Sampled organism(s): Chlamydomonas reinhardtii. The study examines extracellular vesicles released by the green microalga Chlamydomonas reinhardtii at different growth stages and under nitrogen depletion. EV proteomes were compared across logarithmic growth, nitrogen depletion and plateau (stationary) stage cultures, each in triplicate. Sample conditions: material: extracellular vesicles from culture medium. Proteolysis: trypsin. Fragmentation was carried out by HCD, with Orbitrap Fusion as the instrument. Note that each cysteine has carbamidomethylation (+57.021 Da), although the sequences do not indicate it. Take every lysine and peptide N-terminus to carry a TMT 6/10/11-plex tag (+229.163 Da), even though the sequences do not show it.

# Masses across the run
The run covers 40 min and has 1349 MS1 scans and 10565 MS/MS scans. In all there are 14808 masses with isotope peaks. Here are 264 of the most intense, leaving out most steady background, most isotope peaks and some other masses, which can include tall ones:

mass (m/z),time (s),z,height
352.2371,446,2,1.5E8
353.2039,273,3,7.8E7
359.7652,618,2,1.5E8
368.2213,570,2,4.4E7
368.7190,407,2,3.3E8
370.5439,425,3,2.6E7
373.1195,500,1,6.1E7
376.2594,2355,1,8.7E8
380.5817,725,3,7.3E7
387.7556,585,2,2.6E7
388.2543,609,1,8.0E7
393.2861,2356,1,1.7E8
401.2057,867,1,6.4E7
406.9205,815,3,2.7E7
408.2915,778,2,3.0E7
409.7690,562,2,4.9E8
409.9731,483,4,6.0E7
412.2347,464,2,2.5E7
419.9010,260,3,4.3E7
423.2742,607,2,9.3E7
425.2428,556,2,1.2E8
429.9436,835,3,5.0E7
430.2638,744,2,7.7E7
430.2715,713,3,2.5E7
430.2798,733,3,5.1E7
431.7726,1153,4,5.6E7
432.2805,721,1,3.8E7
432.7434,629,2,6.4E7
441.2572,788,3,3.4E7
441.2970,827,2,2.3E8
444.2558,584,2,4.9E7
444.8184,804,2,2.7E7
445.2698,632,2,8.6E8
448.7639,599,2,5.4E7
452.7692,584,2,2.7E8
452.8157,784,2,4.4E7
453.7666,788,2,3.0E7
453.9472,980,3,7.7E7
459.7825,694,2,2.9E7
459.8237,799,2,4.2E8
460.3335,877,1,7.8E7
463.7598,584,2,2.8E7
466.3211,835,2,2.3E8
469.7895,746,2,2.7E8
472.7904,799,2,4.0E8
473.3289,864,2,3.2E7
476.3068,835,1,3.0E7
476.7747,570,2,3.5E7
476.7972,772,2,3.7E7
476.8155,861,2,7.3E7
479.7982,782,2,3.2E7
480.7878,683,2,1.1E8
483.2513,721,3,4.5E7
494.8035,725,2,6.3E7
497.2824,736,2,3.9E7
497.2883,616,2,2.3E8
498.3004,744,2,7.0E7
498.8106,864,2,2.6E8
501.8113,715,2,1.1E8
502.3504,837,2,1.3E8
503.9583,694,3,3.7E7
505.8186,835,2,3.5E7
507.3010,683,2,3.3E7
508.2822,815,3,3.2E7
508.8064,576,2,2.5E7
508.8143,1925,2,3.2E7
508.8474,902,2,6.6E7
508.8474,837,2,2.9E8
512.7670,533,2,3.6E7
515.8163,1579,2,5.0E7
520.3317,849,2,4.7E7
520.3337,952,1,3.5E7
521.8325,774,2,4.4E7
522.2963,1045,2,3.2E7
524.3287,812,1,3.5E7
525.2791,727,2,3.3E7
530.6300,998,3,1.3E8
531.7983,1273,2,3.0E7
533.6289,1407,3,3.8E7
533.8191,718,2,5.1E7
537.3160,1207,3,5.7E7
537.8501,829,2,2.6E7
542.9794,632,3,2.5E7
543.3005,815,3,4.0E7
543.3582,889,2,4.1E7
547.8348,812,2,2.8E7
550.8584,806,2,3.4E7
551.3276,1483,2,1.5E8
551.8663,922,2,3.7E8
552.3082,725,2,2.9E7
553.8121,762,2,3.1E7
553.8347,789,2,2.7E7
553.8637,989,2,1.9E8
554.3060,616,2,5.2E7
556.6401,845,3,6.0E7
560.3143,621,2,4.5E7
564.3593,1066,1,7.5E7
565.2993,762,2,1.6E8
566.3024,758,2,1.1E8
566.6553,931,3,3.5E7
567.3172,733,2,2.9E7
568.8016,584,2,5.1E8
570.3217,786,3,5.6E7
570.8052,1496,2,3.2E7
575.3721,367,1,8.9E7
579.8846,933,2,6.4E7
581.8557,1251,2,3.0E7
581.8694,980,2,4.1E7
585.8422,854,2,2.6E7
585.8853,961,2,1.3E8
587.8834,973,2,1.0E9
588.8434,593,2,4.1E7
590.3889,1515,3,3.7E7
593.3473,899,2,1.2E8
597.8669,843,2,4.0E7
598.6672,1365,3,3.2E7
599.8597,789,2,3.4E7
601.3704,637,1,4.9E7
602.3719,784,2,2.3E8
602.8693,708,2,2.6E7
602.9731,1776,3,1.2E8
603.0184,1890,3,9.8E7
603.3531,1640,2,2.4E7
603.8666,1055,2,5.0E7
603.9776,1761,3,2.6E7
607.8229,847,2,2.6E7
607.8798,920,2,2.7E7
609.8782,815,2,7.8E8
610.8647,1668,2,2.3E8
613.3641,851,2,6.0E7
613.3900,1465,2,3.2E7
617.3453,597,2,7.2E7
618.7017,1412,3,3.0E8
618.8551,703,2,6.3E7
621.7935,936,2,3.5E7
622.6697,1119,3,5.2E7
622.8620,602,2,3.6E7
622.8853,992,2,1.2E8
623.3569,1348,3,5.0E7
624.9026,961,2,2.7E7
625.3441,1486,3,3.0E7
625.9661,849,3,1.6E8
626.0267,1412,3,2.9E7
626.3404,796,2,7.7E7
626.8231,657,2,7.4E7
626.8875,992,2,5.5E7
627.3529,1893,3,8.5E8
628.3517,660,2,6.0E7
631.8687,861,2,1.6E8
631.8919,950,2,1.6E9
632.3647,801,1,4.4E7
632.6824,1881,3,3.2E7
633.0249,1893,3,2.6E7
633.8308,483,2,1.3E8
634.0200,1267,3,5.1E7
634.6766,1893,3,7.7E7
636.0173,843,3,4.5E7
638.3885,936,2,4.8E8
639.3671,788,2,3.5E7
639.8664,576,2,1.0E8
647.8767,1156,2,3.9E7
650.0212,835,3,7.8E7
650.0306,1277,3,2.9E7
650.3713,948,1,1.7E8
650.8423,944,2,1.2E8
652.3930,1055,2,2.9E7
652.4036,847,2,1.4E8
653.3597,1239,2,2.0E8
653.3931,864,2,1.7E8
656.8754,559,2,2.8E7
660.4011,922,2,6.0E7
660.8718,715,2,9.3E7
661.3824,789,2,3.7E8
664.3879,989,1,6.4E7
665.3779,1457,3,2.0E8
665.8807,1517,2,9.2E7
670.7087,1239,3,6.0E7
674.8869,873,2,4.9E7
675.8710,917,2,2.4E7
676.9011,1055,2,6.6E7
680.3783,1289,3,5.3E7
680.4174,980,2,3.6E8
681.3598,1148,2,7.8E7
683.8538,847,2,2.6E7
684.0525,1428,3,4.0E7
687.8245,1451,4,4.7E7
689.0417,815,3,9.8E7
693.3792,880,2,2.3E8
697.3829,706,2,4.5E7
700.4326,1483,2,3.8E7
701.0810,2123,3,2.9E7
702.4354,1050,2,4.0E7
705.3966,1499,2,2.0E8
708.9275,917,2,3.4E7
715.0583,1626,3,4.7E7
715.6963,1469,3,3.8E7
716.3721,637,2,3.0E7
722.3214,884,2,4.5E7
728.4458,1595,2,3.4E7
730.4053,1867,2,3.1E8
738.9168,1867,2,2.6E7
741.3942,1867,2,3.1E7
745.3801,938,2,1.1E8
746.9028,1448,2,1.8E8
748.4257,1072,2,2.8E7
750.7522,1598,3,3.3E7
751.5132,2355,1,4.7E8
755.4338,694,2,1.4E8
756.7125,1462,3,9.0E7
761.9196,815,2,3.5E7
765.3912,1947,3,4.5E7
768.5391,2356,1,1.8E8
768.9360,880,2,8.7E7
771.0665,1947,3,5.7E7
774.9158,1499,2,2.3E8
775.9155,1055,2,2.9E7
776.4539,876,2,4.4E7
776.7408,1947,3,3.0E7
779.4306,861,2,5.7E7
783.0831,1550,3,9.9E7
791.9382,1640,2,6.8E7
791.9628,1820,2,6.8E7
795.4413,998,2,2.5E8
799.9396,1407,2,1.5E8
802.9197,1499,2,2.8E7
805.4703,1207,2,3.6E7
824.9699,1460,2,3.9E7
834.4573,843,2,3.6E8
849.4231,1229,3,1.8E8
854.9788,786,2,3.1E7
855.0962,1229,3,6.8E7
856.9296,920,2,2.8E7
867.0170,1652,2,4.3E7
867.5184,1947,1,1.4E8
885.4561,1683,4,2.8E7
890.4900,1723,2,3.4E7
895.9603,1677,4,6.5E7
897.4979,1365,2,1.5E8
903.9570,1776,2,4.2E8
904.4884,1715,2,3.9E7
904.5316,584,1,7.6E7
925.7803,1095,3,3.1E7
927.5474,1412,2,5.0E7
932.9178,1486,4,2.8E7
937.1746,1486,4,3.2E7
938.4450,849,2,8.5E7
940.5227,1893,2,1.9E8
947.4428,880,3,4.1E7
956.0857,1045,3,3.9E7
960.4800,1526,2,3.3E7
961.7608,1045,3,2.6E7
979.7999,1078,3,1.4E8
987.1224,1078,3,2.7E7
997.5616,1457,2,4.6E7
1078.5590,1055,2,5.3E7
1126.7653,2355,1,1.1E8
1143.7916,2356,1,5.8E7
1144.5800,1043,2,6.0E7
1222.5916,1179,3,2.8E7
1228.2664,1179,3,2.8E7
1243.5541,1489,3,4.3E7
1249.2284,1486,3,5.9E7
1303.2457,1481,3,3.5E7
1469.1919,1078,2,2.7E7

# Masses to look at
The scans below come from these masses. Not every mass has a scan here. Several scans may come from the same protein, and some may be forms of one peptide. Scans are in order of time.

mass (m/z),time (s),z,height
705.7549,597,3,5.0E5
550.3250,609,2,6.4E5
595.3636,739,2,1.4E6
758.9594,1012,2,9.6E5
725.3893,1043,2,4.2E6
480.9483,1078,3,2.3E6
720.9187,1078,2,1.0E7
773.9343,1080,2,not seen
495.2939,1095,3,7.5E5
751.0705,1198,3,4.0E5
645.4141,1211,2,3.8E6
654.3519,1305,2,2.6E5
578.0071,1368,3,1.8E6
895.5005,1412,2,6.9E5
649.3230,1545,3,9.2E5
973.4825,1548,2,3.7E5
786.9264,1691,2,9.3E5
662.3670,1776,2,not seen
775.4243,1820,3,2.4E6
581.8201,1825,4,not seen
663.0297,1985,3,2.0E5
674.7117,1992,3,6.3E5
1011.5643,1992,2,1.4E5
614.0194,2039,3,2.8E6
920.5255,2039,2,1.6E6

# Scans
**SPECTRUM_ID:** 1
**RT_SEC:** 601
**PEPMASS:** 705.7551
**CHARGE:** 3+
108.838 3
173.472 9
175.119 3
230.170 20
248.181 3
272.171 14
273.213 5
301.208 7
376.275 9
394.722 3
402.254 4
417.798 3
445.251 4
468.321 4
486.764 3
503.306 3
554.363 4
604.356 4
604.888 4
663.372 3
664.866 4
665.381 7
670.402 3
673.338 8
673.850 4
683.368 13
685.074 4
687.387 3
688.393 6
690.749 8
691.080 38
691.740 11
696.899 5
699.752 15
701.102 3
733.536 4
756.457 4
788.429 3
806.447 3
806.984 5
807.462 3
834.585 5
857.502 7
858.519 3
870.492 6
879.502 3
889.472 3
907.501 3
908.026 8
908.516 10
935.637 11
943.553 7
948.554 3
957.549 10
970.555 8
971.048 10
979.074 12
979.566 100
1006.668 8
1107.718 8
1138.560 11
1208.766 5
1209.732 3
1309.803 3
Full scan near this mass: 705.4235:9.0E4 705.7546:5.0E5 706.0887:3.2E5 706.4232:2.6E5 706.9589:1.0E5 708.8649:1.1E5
Assigned peaks: y1 +K 376.275; y2 +K 733.536; y3 +T 834.585; y3(2+) 417.798; y4 +T 935.637; y4(2+) 468.321; y5 +A 1006.668; y6 +T 1107.718; y6(2+) 554.363; y7 +T 1208.766; y7(2+) 604.888; y8 +T 1309.803; y10(2+) +TT 756.457; y11(2+) +T 806.984; y12(2+) +T 857.502; y13(2+) +T 908.026; b1 +A 301.208; b2 +T 402.254; b3 +T 503.306; b4 +T 604.356; b6 +TT 806.447; b7 +T 907.501; b13(2+) 870.492; b5-H2O 687.387; b6-H2O 788.429; b7-H2O 889.472; a1 273.213; a7 879.502; precursor-H2O(3+) 699.752; intact tag 230.170
Putative peptide: ATTTTTTTTATTKK, probability 0.99

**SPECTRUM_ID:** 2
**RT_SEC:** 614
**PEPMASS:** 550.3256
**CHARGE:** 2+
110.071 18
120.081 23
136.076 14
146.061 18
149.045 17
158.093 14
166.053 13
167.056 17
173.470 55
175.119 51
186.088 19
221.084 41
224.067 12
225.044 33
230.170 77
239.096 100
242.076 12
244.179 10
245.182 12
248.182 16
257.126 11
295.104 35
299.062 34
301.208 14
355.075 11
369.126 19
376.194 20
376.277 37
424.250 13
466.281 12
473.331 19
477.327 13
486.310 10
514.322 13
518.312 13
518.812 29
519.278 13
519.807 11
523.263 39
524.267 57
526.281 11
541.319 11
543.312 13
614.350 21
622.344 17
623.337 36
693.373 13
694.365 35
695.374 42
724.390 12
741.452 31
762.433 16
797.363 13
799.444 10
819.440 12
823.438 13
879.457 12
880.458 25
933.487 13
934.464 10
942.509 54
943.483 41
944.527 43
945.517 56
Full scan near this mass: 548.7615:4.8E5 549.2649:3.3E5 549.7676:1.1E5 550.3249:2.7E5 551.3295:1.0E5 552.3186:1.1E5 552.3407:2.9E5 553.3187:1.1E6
Assigned peaks: y1 +R 175.119; y7 799.444; b1 +A 301.208; b3 +NV 514.322; b5 +IN 741.452; y1-NH3 158.093; precursor-H2O(2+) 541.319; intact tag 230.170
Putative peptide: ANVINPSR, probability 0.90

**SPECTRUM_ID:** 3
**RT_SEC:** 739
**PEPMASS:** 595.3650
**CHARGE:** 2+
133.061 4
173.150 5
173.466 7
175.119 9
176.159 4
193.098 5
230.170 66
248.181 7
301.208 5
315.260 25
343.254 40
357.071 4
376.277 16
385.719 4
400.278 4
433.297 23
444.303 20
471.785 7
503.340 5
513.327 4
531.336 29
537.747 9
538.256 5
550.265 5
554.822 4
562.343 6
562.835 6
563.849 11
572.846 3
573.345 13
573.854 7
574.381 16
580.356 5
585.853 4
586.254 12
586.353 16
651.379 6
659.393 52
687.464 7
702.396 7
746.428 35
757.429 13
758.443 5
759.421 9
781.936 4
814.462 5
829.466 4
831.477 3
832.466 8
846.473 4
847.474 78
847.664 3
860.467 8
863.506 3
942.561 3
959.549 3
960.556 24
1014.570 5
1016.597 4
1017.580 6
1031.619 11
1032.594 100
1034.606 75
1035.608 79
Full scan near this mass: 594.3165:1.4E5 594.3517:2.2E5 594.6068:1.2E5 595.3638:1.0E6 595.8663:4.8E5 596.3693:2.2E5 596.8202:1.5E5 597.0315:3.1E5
Assigned peaks: y1 +K 376.277; y2 +G 433.297; y3 +E 562.343; y4 +P 659.393; y5 +S 746.428; y6 +T 847.474; b1 +I 343.254; b2 +T 444.303; b3 +S 531.336; b5 +PE 757.429; b6 +G 814.462; y6-H2O 829.466; b3-H2O 513.327; a1 315.260; a3 503.340; precursor-H2O(2+) 586.353; intact tag 230.170
Putative peptide: ITSPEGK, probability 0.95

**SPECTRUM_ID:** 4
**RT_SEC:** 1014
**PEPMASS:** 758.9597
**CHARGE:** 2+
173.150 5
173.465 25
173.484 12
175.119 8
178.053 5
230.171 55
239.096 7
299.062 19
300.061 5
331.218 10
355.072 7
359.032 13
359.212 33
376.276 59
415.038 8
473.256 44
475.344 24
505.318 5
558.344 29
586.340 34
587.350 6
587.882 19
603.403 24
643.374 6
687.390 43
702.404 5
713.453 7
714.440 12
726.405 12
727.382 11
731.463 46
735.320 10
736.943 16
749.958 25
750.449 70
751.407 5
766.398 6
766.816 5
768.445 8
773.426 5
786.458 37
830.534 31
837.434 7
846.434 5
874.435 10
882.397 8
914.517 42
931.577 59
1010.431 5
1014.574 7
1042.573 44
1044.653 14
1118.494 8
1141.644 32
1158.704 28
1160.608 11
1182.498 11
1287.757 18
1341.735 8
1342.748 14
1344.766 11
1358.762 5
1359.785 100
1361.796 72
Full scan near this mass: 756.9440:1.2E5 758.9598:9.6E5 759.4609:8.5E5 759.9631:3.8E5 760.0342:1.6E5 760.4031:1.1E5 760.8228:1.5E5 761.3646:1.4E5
Assigned peaks: y1 +K 376.276; y2 +V 475.344; y3 +Q 603.403; y4 +Q 731.463; y5 +V 830.534; y6 +T 931.577; y7 +I 1044.653; y8 +N 1158.704; b1 +E 359.212; b2 +N 473.256; b3 +I 586.340; b4 +T 687.390; b5 +V 786.458; b6 +Q 914.517; b7 +Q 1042.573; b8 +V 1141.644; y4-H2O 713.453; y4-NH3 714.440; b5-H2O 768.445; a1 331.218; a3 558.344; a7 1014.574; precursor-H2O(2+) 749.958; precursor-NH3(2+) 750.449; intact tag 230.171
Putative peptide: ENITVQQVK, probability 0.99

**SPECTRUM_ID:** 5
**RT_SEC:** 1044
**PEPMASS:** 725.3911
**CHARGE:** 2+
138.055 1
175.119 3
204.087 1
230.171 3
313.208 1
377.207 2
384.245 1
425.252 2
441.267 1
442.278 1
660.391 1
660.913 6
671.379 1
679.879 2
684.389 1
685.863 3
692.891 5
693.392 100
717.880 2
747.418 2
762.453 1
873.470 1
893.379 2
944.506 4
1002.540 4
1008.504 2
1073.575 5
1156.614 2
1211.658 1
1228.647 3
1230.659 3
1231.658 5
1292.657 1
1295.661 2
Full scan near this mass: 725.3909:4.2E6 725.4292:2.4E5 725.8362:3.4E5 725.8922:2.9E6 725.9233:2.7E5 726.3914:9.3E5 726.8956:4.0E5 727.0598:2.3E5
Assigned peaks: y1 +R 175.119; y4 +PAV 442.278; y6 +FA 660.391; y7 +S 747.418; y10 +GPT 1002.540; y11 +A 1073.575; b1 +M[+15.9949] 377.207; b8 1008.504; y4-NH3 425.252; b2-CH4SO 384.245; b3-CH4SO 441.267; b7-CH4SO 873.470; b8-CH4SO 944.506; b11-CH4SO 1211.658; precursor-CH4SO(2+) 693.392; intact tag 230.171
Putative peptide: M[+15.9949]AGPTSFAPAVR, probability 0.90

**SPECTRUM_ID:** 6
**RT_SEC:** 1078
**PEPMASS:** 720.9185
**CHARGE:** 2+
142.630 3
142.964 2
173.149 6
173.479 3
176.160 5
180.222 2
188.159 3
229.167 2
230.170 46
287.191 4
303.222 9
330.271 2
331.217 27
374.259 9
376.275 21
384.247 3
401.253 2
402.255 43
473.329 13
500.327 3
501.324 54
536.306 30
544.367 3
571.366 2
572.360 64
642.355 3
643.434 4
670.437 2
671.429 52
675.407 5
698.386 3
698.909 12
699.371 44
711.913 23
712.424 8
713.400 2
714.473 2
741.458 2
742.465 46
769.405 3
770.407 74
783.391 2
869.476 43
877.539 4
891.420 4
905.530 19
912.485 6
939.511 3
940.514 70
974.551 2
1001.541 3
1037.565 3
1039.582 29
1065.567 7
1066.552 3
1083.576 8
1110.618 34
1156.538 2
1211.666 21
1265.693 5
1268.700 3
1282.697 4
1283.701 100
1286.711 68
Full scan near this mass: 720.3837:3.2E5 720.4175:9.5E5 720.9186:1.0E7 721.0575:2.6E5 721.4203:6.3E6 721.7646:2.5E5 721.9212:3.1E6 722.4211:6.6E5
Assigned peaks: y1 +K 376.275; y2 +C 536.306; y3 +Y 699.371; y4 +A 770.407; y5 +V 869.476; y6 +A 940.514; y7 +V 1039.582; y8 +A 1110.618; b1 +T 331.217; b2 +A 402.255; b3 +V 501.324; b4 +A 572.360; b5 +V 671.429; b6 +A 742.465; b7 +Y 905.530; b8 +C 1065.567; b2-H2O 384.247; a1 303.222; a2 374.259; a3 473.329; a4 544.367; a5 643.434; a6 714.473; a7 877.539; a8 1037.565; precursor-H2O(2+) 711.913; intact tag 230.170
Putative peptide: TAVAVAYCK, probability 0.99

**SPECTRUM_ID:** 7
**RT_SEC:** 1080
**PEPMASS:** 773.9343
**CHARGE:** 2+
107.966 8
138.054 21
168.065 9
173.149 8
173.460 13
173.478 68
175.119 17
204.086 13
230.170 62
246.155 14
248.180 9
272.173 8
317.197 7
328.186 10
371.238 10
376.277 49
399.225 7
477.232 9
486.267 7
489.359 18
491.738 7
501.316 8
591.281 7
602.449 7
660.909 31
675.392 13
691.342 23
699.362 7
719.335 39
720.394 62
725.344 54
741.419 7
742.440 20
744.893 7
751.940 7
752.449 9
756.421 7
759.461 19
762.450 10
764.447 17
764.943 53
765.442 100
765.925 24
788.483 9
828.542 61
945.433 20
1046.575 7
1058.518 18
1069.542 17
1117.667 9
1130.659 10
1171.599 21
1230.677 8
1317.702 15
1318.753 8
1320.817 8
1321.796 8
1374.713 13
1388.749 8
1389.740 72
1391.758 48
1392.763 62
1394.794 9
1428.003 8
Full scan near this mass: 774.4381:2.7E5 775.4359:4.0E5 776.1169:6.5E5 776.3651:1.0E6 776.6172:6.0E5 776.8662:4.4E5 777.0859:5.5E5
Assigned peaks: y1 +K 376.277; y2 +L 489.359; y3 +L 602.449; y5 +PE 828.542; y8 +CNQ 1230.677; b2 +SC 477.232; b3 +N 591.281; b4 +Q 719.335; b6 +PE 945.433; b7 +L 1058.518; b8 +L 1171.599; a4 691.342; precursor-H2O(2+) 764.943; intact tag 230.170
Putative peptide: SCNQPELLK, probability 0.90

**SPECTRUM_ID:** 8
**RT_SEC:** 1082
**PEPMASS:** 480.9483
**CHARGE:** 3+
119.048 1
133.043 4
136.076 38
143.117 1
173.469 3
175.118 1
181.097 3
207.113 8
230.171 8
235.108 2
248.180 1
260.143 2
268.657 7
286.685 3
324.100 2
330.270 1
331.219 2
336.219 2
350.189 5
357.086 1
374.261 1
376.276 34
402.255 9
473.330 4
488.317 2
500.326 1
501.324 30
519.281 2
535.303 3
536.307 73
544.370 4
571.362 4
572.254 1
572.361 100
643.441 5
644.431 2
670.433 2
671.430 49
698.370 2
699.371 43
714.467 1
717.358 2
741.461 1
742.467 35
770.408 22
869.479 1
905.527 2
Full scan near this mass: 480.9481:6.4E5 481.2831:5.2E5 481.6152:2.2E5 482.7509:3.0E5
The same neutral mass as scan 6, at another charge and at about the same time. Recurring here: scan 6's b5, b6, b7, y1, y2, y3, y4 and y5.
Assigned peaks: y1 +K 376.276; y2 +C 536.307; y2(2+) 268.657; y3 +Y 699.371; y3(2+) 350.189; y4 +A 770.408; y5 +V 869.479; b1 +T 331.219; b2 +A 402.255; b3 +V 501.324; b4 +A 572.361; b5 +V 671.430; b6 +A 742.467; b7 +Y 905.527; y2-NH3 519.281; y2-NH3(2+) 260.143; a2 374.261; a3 473.330; a4 544.370; internal-AY-CO 207.113; internal-AY 235.108; internal-YC 324.100; C(cam) immonium 133.043; Y immonium 136.076; intact tag 230.171
Putative peptide: TAVAVAYCK, probability 0.99

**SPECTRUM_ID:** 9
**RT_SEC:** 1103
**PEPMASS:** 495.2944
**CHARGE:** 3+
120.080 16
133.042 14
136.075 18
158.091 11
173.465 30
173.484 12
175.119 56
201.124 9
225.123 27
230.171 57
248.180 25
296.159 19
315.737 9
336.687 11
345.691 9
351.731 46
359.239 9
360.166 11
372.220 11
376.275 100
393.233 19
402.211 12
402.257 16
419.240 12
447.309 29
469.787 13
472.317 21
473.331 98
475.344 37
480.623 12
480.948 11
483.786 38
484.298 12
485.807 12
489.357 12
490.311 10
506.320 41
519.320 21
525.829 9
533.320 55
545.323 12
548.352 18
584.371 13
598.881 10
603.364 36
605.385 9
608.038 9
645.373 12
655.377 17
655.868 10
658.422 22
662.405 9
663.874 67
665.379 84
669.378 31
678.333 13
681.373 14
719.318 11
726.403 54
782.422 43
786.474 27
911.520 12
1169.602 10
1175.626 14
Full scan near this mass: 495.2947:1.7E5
Assigned peaks: y1 +R 175.119; y3 +PF 419.240; y5 +YV 681.373; y6 +T 782.422; b2(2+) +KD 351.731; b3(2+) +T 402.257; b4(2+) +Y 483.786; b5(2+) +V 533.320; b7(2+) +PF 655.377; y1-NH3 158.091; y3-NH3 402.211; b3-NH3 786.474; F immonium 120.080; Y immonium 136.075; intact tag 230.171
Putative peptide: KDTYVPFR, probability 0.70

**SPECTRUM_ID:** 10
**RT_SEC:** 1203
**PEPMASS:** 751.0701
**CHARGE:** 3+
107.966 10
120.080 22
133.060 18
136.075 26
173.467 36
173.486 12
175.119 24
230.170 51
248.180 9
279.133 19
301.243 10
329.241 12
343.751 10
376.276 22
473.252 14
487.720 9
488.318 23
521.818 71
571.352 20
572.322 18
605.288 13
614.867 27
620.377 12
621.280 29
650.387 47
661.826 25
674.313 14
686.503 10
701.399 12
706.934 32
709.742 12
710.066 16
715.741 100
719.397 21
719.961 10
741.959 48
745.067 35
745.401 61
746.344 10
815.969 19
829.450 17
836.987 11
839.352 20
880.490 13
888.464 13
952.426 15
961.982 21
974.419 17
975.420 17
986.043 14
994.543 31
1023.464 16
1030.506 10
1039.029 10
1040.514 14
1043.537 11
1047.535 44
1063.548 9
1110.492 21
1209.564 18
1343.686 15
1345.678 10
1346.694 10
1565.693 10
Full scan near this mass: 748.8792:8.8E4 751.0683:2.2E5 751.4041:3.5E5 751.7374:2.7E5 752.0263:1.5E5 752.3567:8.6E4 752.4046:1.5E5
Assigned peaks: y1 +R 175.119; y5 621.280; y6 +W[+31.9898] 839.352; y7 +L 952.426; y8 +A 1023.464; y9 +S 1110.492; y10 +V 1209.564; y10(2+) 605.288; y14 1565.693; y15(2+) +K 961.982; b1 +V 329.241; b2 +K 686.503; b2(2+) 343.751; b6(2+) 521.818; b7(2+) +V 571.352; b8(2+) +S 614.867; b9(2+) +A 650.387; b10(2+) +L 706.934; b11(2+) +W[+31.9898] 815.969; b15(2+) 1039.029; a1 301.243; precursor-H2O(3+) 745.067; precursor-NH3(3+) 745.401; intact tag 230.170
Putative peptide: VKPGSDVSALW[+31.9898]CQTGR, probability 0.90

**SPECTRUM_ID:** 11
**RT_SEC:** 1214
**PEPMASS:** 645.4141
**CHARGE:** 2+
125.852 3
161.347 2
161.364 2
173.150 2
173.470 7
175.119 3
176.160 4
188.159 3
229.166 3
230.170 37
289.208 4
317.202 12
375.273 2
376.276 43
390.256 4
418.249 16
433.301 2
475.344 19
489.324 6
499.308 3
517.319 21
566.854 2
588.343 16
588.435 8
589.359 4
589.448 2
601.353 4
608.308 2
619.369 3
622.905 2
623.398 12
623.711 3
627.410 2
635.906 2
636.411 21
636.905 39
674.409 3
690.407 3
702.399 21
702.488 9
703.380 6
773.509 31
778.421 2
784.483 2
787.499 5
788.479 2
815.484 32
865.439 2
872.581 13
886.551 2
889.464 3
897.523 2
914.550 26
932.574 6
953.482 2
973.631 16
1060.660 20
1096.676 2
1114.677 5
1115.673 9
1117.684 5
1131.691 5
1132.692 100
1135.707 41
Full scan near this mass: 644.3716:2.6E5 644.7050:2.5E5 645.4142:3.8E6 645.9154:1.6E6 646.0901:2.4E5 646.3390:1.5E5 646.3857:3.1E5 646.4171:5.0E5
Assigned peaks: y1 +K 376.276; y2 +V 475.344; y3 +L 588.435; y5 +AN 773.509; y6 +V 872.581; y7 +T 973.631; b1 +S 317.202; b2 +T 418.249; b3 +V 517.319; b5 +AN 702.399; b6 +L 815.484; b7 +V 914.550; b3-H2O 499.308; b7-NH3 897.523; a1 289.208; a2 390.256; a3 489.324; a5 674.409; a7 886.551; precursor-H2O(2+) 636.411; precursor-NH3(2+) 636.905; intact tag 230.170
Putative peptide: STVANLVK, probability 0.95

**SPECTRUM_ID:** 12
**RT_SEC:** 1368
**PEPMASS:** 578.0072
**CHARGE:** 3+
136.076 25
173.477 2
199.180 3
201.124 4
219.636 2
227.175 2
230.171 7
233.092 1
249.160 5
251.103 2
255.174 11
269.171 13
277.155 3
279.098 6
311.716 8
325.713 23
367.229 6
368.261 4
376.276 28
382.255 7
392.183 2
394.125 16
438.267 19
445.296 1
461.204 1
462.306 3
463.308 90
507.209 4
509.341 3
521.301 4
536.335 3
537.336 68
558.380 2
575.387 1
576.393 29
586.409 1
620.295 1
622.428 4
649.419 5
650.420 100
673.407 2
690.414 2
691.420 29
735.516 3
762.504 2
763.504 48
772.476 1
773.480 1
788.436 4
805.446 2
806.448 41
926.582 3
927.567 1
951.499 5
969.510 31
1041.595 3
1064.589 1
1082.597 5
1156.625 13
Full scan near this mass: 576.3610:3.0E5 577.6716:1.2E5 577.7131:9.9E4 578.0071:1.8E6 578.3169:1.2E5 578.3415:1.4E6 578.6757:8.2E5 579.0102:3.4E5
Assigned peaks: y1 +K 376.276; y2 +S 463.308; y3 +L 576.393; y4 +D 691.420; y5 +D 806.448; y6 +Y 969.510; y7 +I 1082.597; b1 +H 367.229; b2 +A 438.267; b2(2+) 219.636; b3 +V 537.336; b3(2+) 269.171; b4 +I 650.420; b4(2+) 325.713; b5 +I 763.504; b5(2+) 382.255; b7 +YD 1041.595; b7(2+) 521.301; b8 +D 1156.625; y2-H2O 445.296; y3-H2O 558.380; y4-H2O 673.407; y5-H2O 788.436; y6-H2O 951.499; y7-H2O 1064.589; a3 509.341; a4 622.428; internal-II-CO 199.180; internal-LS 201.124; internal-II 227.175; internal-IY-CO 249.160; internal-YD-CO 251.103; internal-IY 277.155; internal-YD 279.098; internal-IYD 392.183; internal-YDD 394.125; internal-IYDD 507.209; Y immonium 136.076; intact tag 230.171
Putative peptide: HAVIIYDDLSK, probability 0.99

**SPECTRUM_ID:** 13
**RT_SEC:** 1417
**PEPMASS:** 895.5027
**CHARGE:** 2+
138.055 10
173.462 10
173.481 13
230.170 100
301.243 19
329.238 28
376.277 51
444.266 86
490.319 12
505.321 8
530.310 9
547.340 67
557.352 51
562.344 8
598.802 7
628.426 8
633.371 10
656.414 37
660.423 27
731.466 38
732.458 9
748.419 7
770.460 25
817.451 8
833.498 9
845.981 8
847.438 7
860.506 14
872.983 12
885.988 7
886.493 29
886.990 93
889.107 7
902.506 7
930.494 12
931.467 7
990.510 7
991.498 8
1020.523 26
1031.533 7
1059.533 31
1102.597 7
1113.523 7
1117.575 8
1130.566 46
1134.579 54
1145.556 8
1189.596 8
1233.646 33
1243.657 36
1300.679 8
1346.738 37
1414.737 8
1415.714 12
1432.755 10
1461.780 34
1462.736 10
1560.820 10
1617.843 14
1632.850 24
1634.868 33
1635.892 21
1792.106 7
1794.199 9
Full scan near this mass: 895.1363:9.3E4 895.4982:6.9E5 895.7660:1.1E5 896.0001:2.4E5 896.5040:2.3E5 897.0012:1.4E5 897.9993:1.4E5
Assigned peaks: y1 +K 376.277; y2 +N 490.319; y3 +G 547.340; y4 +I 660.423; y5 +A 731.466; y6 +E 860.506; y7 +C 1020.523; y8 +N 1134.579; y9 +V 1233.646; y10 +L 1346.738; b1 +V 329.238; b2 +D 444.266; b3 +L 557.352; b4 +V 656.414; b5 +N 770.460; b6 +C 930.494; b7 +E 1059.533; b8 +A 1130.566; b9 +I 1243.657; b10 +G 1300.679; b11 +N 1414.737; y3-NH3 530.310; a1 301.243; a4 628.426; a7 1031.533; precursor-H2O(2+) 886.493; precursor-NH3(2+) 886.990; intact tag 230.170
Putative peptide: VDLVNCEAIGNK, probability 0.99

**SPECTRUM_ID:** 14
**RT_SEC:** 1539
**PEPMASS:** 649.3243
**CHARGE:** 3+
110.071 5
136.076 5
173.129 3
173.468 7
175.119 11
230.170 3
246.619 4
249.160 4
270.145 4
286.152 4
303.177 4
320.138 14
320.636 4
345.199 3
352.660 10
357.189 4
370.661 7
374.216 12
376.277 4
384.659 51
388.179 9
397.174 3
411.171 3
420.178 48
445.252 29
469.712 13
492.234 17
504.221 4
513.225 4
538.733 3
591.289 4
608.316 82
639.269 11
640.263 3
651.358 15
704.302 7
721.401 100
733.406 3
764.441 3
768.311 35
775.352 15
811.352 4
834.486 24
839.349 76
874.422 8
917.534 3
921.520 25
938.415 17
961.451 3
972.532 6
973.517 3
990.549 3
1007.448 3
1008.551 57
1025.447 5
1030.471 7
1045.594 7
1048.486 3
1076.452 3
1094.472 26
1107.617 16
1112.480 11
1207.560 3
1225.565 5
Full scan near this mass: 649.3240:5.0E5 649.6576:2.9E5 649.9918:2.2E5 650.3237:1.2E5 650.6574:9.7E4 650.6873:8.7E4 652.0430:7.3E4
Assigned peaks: y1 +R 175.119; y2 +Q 303.177; y3 +A 374.216; y4 +A 445.252; y5 +Y 608.316; y6 +I 721.401; y7 +I 834.486; y8 +S 921.520; y9 +S 1008.551; y10 +V 1107.617; b1 +D 345.199; b2 +M[+15.9949] 492.234; b3 +M[+15.9949] 639.269; b4 +E 768.311; b5 +A 839.349; b6 +V 938.415; b7 +S 1025.447; b8 +S 1112.480; b9 +I 1225.565; y2-NH3 286.152; y3-NH3 357.189; y5-NH3 591.289; b5-CH4SO 775.352; b6-CH4SO 874.422; b7-CH4SO 961.451; b7-H2O 1007.448; b8-CH4SO 1048.486; b8-H2O 1094.472; b9-H2O 1207.560; a5 811.352; Y immonium 136.076; intact tag 230.170
Putative peptide: DM[+15.9949]M[+15.9949]EAVSSIIYAAQR, probability 0.99

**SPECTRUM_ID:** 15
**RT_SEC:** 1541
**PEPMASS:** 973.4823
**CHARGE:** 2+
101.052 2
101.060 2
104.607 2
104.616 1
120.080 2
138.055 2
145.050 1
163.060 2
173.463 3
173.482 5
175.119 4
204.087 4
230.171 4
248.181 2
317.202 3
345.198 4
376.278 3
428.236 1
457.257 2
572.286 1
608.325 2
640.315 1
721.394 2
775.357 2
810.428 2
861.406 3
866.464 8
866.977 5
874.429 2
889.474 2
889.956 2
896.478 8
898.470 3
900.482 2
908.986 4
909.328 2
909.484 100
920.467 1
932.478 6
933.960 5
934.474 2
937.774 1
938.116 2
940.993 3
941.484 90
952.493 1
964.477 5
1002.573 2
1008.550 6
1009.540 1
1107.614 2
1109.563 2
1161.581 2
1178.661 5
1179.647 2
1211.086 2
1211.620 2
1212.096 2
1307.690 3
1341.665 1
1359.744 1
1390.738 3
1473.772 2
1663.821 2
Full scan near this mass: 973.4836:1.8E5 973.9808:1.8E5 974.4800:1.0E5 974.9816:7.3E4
The same neutral mass as scan 14, at another charge and at about the same time. The peaks in common include scan 14's b1, y1, y5, y6, y9 and y10.
Assigned peaks: y1 +R 175.119; y5 608.325; y6 +I 721.394; y9 +SSI 1008.550; y10 +V 1107.614; y11 +A 1178.661; y12 +E 1307.690; b1 +D 345.198; y13-CH4SO 1390.738; b2-CH4SO 428.236; a1 317.202; precursor-CH4SO(2+) 941.484; precursor-H2O(2+) 964.477; intact tag 230.171
Putative peptide: DM[+15.9949]M[+15.9949]EAVSSIIYAAQR, probability 0.90

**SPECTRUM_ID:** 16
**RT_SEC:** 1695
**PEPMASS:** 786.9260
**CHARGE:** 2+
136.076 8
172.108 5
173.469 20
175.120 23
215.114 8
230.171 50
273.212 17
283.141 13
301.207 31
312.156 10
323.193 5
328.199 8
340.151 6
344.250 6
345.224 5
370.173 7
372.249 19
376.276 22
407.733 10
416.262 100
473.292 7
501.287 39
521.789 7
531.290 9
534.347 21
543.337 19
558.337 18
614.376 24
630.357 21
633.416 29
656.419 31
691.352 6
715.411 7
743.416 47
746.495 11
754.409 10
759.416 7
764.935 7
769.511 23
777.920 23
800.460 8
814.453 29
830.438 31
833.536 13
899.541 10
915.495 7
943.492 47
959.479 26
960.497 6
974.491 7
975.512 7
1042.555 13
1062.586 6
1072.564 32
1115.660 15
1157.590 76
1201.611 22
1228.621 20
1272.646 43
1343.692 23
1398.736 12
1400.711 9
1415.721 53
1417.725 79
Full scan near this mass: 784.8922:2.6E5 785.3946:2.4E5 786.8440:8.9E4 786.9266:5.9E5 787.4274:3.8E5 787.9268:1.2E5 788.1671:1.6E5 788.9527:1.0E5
Assigned peaks: y1 +R 175.120; y3 +LG 345.224; y4 +A 416.262; y5 +D 531.290; y6 +V 630.357; y8 +AE 830.438; y9 +E 959.479; y10 +L 1072.564; y11 +E 1201.611; y12 +A 1272.646; b1 +A 301.207; b2 +A 372.249; b3 +E 501.287; b4 +L 614.376; b5 +E 743.416; b6 +A 814.453; b7 +E 943.492; b8 +V 1042.555; b9 +D 1157.590; b10 +A 1228.621; b12 +LG 1398.736; y2-NH3 215.114; y3-NH3 328.199; a1 273.212; a2 344.250; a3 473.292; a7 915.495; precursor-H2O(2+) 777.920; intact tag 230.171
Putative peptide: AAELEAEVDALGR, probability 0.99

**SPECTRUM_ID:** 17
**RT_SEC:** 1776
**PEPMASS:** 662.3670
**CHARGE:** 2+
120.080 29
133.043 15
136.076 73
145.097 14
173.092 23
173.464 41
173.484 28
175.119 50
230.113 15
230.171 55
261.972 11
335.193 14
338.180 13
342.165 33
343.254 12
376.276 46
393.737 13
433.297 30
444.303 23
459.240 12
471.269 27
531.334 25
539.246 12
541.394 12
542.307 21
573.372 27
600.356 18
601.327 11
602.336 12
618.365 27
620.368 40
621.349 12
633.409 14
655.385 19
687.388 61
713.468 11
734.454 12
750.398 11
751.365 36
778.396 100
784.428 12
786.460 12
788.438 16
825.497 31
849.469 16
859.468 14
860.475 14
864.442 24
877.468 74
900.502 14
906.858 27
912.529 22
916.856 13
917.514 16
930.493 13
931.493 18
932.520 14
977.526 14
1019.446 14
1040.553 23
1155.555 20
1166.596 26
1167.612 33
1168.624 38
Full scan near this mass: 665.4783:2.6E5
Assigned peaks: y1 +R 175.119; y5 573.372; y8 +GWD 931.493; b4 751.365; b5 +L 864.442; b6 +L 977.526; Y immonium 136.076; intact tag 230.171
Putative peptide: YGWDLLATR, probability 0.95

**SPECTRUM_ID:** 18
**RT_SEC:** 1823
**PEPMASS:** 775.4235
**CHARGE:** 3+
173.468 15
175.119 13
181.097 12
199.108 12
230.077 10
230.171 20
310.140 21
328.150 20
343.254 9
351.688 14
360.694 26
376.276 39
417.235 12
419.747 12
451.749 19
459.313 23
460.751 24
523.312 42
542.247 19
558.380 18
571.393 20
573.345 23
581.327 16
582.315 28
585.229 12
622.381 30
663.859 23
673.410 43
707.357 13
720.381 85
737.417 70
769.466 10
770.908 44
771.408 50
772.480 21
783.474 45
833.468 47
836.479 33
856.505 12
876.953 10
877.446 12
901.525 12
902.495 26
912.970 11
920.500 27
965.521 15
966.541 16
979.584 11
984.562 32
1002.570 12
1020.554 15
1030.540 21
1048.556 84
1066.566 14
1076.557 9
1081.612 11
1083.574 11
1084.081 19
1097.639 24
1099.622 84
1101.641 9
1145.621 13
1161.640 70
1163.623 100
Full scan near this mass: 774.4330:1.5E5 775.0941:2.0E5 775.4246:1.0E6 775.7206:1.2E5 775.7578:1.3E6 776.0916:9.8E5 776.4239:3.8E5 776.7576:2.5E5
Assigned peaks: y1 +K 376.276; y2 +M[+15.9949] 523.312; y3 +V 622.381; y4 +D 737.417; y5 +V 836.479; y6 +E 965.521; y7 +T 1066.566; y8 +P 1163.623; y8(2+) 582.315; b1 +I 343.254; b3 +TE 573.345; b4 +M[+15.9949] 720.381; b5 +L 833.468; b6 +S 920.500; b7 +Q 1048.556; b8 +L 1161.640; y2-CH4SO 459.313; y3-CH4SO 558.380; y4-CH4SO 673.410; y4-NH3(2+) 360.694; y5-CH4SO 772.480; y6-CH4SO 901.525; y7-CH4SO 1002.570; y8-CH4SO 1099.622; y8-H2O 1145.621; b5-CH4SO 769.466; b6-CH4SO 856.505; b6-H2O 902.495; b7-CH4SO 984.562; b7-H2O 1030.540; b8-CH4SO 1097.639; internal-PT-H2O 181.097; internal-PT 199.108; internal-PTE-H2O 310.140; internal-PTE 328.150; internal-PTEVD 542.247; intact tag 230.171
Putative peptide: ITEM[+15.9949]LSQLPTEVDVM[+15.9949]K, probability 0.99

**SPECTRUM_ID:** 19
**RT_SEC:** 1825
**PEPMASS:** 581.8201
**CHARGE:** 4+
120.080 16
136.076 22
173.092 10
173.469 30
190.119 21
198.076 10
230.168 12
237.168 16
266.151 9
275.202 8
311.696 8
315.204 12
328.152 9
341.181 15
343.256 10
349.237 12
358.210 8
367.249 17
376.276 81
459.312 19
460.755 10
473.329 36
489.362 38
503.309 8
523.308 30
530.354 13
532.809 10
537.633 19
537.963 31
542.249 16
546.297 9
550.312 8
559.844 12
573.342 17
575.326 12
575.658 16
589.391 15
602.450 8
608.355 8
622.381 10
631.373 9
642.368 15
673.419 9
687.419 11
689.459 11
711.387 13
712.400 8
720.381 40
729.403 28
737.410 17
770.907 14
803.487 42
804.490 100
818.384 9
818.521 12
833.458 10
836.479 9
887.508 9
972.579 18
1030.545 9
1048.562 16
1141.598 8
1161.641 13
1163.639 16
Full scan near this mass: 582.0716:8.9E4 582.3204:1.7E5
The same neutral mass as scan 18, in a different charge state and at about the same time. Shared peaks include that scan's b7, b8, y1, y2, y3, y4, y5 and y8.
Assigned peaks: y1 +K 376.276; y2 +M[+15.9949] 523.308; y3 +V 622.381; y3(2+) 311.696; y4 +D 737.410; y5 +V 836.479; y8 +PTE 1163.639; b1 +I 343.256; b3 +TE 573.342; b4 +M[+15.9949] 720.381; b5 +L 833.458; b7 +SQ 1048.562; b8 +L 1161.641; y2-CH4SO 459.312; b7-H2O 1030.545; internal-PTE 328.152; internal-PTEVD 542.249; intact tag 230.168
Putative peptide: ITEM[+15.9949]LSQLPTEVDVM[+15.9949]K, probability 0.99

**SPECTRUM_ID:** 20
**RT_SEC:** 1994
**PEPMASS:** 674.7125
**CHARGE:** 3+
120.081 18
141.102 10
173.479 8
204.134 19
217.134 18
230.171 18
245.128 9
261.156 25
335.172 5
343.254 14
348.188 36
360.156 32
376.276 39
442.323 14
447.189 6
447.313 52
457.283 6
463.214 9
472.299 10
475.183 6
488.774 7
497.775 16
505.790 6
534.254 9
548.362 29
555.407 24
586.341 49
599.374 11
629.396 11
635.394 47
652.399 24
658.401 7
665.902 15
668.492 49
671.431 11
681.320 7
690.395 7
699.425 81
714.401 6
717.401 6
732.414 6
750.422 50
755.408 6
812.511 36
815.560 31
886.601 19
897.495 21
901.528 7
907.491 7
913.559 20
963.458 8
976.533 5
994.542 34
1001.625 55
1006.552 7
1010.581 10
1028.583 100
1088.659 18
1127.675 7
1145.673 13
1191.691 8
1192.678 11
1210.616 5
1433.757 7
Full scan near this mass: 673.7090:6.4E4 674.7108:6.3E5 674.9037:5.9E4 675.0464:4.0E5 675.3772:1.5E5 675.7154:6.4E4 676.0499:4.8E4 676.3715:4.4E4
Assigned peaks: y1 +K 376.276; y2 +A 447.313; y3 +T 548.362; y4 +S 635.394; y5 +D 750.422; y6 +F 897.495; y7 +P 994.542; y7(2+) 497.775; y9 +TD 1210.616; b2 +EI 472.299; b3 +N 586.341; b4 +L 699.425; b5 +L 812.511; b6 +T 913.559; b7 +D 1028.583; y5-H2O 732.414; y7-H2O 976.533; y7-H2O(2+) 488.774; b7-H2O 1010.581; a4 671.431; internal-PF-CO 217.134; internal-PF 245.128; internal-DPF 360.156; internal-PFDS 447.189; internal-DPFD 475.183; F immonium 120.081; intact tag 230.171
Putative peptide: EINLLTDPFDSTAK, probability 0.95

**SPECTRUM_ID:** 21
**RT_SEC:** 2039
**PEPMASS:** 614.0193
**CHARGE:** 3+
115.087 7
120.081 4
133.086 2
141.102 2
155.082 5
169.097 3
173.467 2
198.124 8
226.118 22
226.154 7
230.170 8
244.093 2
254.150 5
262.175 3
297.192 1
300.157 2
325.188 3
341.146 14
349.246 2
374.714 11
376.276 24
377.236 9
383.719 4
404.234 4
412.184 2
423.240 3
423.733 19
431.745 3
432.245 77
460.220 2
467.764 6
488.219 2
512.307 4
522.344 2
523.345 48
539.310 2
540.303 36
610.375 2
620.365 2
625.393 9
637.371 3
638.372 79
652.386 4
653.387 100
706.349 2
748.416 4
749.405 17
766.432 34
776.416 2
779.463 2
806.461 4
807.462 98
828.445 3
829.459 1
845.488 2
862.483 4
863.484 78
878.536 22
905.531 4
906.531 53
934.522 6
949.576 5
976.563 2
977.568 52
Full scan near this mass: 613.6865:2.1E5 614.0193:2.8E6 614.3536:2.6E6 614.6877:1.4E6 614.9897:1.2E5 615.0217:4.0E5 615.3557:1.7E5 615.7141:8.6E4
Assigned peaks: y1 +K 376.276; y2 +F 523.345; y2(2+) 262.175; y3 +D 638.372; y4 +Q 766.432; y4(2+) 383.719; y5 +P 863.484; y5(2+) 432.245; y6 +A 934.522; y6(2+) 467.764; b1 +F 377.236; b2 +Y 540.303; b3 +L 653.387; b5 +PG 807.462; b6 +V 906.531; b7 +A 977.568; y3-H2O 620.365; y4-H2O 748.416; y4-NH3 749.405; y4-H2O(2+) 374.714; y5-H2O(2+) 423.240; y5-NH3(2+) 423.733; a1 349.246; a2 512.307; a3 625.393; a5 779.463; a6 878.536; a7 949.576; internal-AP-CO 141.102; internal-PG 155.082; internal-AP 169.097; internal-PQ-CO 198.124; internal-PQ 226.118; internal-QD 244.093; internal-PGV 254.150; internal-PGVA 325.188; internal-PQD 341.146; internal-APQD 412.184; internal-PQDF 488.219; F immonium 120.081; intact tag 230.170
Putative peptide: FYLPGVAPQDFK, probability 0.99

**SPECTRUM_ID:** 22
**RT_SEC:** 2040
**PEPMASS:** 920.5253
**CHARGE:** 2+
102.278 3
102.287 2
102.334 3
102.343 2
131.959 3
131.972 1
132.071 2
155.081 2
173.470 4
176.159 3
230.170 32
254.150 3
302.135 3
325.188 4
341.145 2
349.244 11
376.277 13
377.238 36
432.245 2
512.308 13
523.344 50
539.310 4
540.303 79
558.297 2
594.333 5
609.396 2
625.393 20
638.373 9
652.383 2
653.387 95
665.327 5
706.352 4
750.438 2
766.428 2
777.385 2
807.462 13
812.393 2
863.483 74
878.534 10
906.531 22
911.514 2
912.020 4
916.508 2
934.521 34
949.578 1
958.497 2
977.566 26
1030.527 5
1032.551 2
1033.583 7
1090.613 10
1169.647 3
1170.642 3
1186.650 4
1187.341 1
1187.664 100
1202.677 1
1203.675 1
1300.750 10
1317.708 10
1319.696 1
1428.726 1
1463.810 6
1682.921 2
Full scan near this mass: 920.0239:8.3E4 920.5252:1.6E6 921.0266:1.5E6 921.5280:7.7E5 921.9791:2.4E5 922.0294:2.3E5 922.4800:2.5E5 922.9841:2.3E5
The same neutral mass as scan 21, in a different charge state and at about the same time. Shared peaks include scan 21's b6, b7, y1, y2, y3, y4, y5 and y6.
Assigned peaks: y1 +K 376.277; y2 +F 523.344; y3 +D 638.373; y4 +Q 766.428; y5 +P 863.483; y6 +A 934.521; y7 +V 1033.583; y8 +G 1090.613; y9 +P 1187.664; y9(2+) 594.333; y10 +L 1300.750; y11 +Y 1463.810; b1 +F 377.238; b2 +Y 540.303; b3 +L 653.387; b4 +P 750.438; b5 +G 807.462; b6 +V 906.531; b7 +A 977.566; b9 +PQ 1202.677; b10 +D 1317.708; y6-H2O 916.508; y9-H2O 1169.647; y9-NH3 1170.642; a1 349.244; a2 512.308; a3 625.393; a6 878.534; a7 949.578; precursor-H2O(2+) 911.514; precursor-NH3(2+) 912.020; internal-PG 155.081; internal-PGV 254.150; internal-PGVA 325.188; internal-PQD 341.145; intact tag 230.170; b9 iso1 1203.675
Putative peptide: FYLPGVAPQDFK, probability 0.99

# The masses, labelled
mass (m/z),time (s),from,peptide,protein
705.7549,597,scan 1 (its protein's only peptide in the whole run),ATTTTTTTTATTKK,Uncharacterized protein (A0A2K3DL49) (rests on one peptide)
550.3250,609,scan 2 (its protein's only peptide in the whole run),ANVINPSR,Translation initiation factor eIF2B subunit alpha (A0A2K3CW67) (rests on one peptide)
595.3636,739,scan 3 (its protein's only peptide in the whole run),ITSPEGK,Uncharacterized protein (A0A2K3DGL4) (rests on one peptide)
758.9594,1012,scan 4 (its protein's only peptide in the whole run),ENITVQQVK,Coatomer subunit delta (A8I901) (rests on one peptide)
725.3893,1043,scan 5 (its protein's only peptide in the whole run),M[+15.9949]AGPTSFAPAVR,U-box domain-containing protein (A0A2K3DCY0) (rests on one peptide)
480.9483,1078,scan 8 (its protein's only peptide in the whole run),TAVAVAYCK,Small ribosomal subunit protein uS9c (A8HSU7) (rests on one peptide)
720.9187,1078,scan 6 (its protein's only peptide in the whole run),TAVAVAYCK,Small ribosomal subunit protein uS9c (A8HSU7) (rests on one peptide)
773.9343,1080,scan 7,SCNQPELLK,Uncharacterized protein (A0A2K3DQB9)
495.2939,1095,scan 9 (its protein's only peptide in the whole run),KDTYVPFR (uncertain),"KLP1, if the peptide is right (rests on one peptide)"
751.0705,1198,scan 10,VKPGSDVSALW[+31.9898]CQTGR,Hydroxyproline-rich cell wall protein (A0A2K3CSD7)
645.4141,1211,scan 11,STVANLVK,atpA
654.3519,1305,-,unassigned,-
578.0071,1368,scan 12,HAVIIYDDLSK,atpA
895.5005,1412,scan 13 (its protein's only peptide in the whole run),VDLVNCEAIGNK,Right handed beta helix domain-containing protein (A0A2K3CR08) (rests on one peptide)
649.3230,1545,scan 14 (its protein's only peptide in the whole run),DM[+15.9949]M[+15.9949]EAVSSIIYAAQR,IST1-like protein (A0A2K3DA55) (rests on one peptide)
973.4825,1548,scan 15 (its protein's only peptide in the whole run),DM[+15.9949]M[+15.9949]EAVSSIIYAAQR,IST1-like protein (A0A2K3DA55) (rests on one peptide)
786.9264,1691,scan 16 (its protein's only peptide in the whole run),AAELEAEVDALGR,Uncharacterized protein (A0A2K3E7K8) (rests on one peptide)
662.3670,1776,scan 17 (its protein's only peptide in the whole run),YGWDLLATR,Eukaryotic translation initiation factor 3 subunit 7 (A0A2K3DSI2) (rests on one peptide)
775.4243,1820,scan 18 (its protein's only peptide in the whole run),ITEM[+15.9949]LSQLPTEVDVM[+15.9949]K,PAS domain-containing protein (A0A2K3DGM5) (rests on one peptide)
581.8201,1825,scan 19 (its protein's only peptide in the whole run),ITEM[+15.9949]LSQLPTEVDVM[+15.9949]K,PAS domain-containing protein (A0A2K3DGM5) (rests on one peptide)
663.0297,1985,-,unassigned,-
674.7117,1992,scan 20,EINLLTDPFDSTAK,Uncharacterized protein (A0A2K3DQB9)
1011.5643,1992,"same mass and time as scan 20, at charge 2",EINLLTDPFDSTAK,Uncharacterized protein (A0A2K3DQB9)
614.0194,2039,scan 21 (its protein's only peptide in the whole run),FYLPGVAPQDFK,Transmembrane 9 superfamily member (A8IIL1) (rests on one peptide)
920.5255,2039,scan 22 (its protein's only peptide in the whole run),FYLPGVAPQDFK,Transmembrane 9 superfamily member (A8IIL1) (rests on one peptide)

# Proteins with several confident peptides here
- Scans 7 and 20: 2 peptides of Uncharacterized protein (CHLRE_06g291850v5, A0A2K3DQB9). These scans cover residues 383-396 and 812-820 of its 860 residues.
- Scans 11 and 12: 2 peptides of ATP synthase subunit alpha (atpA, Q96550). These scans cover residues 274-281 and 326-336 of its 569 residues.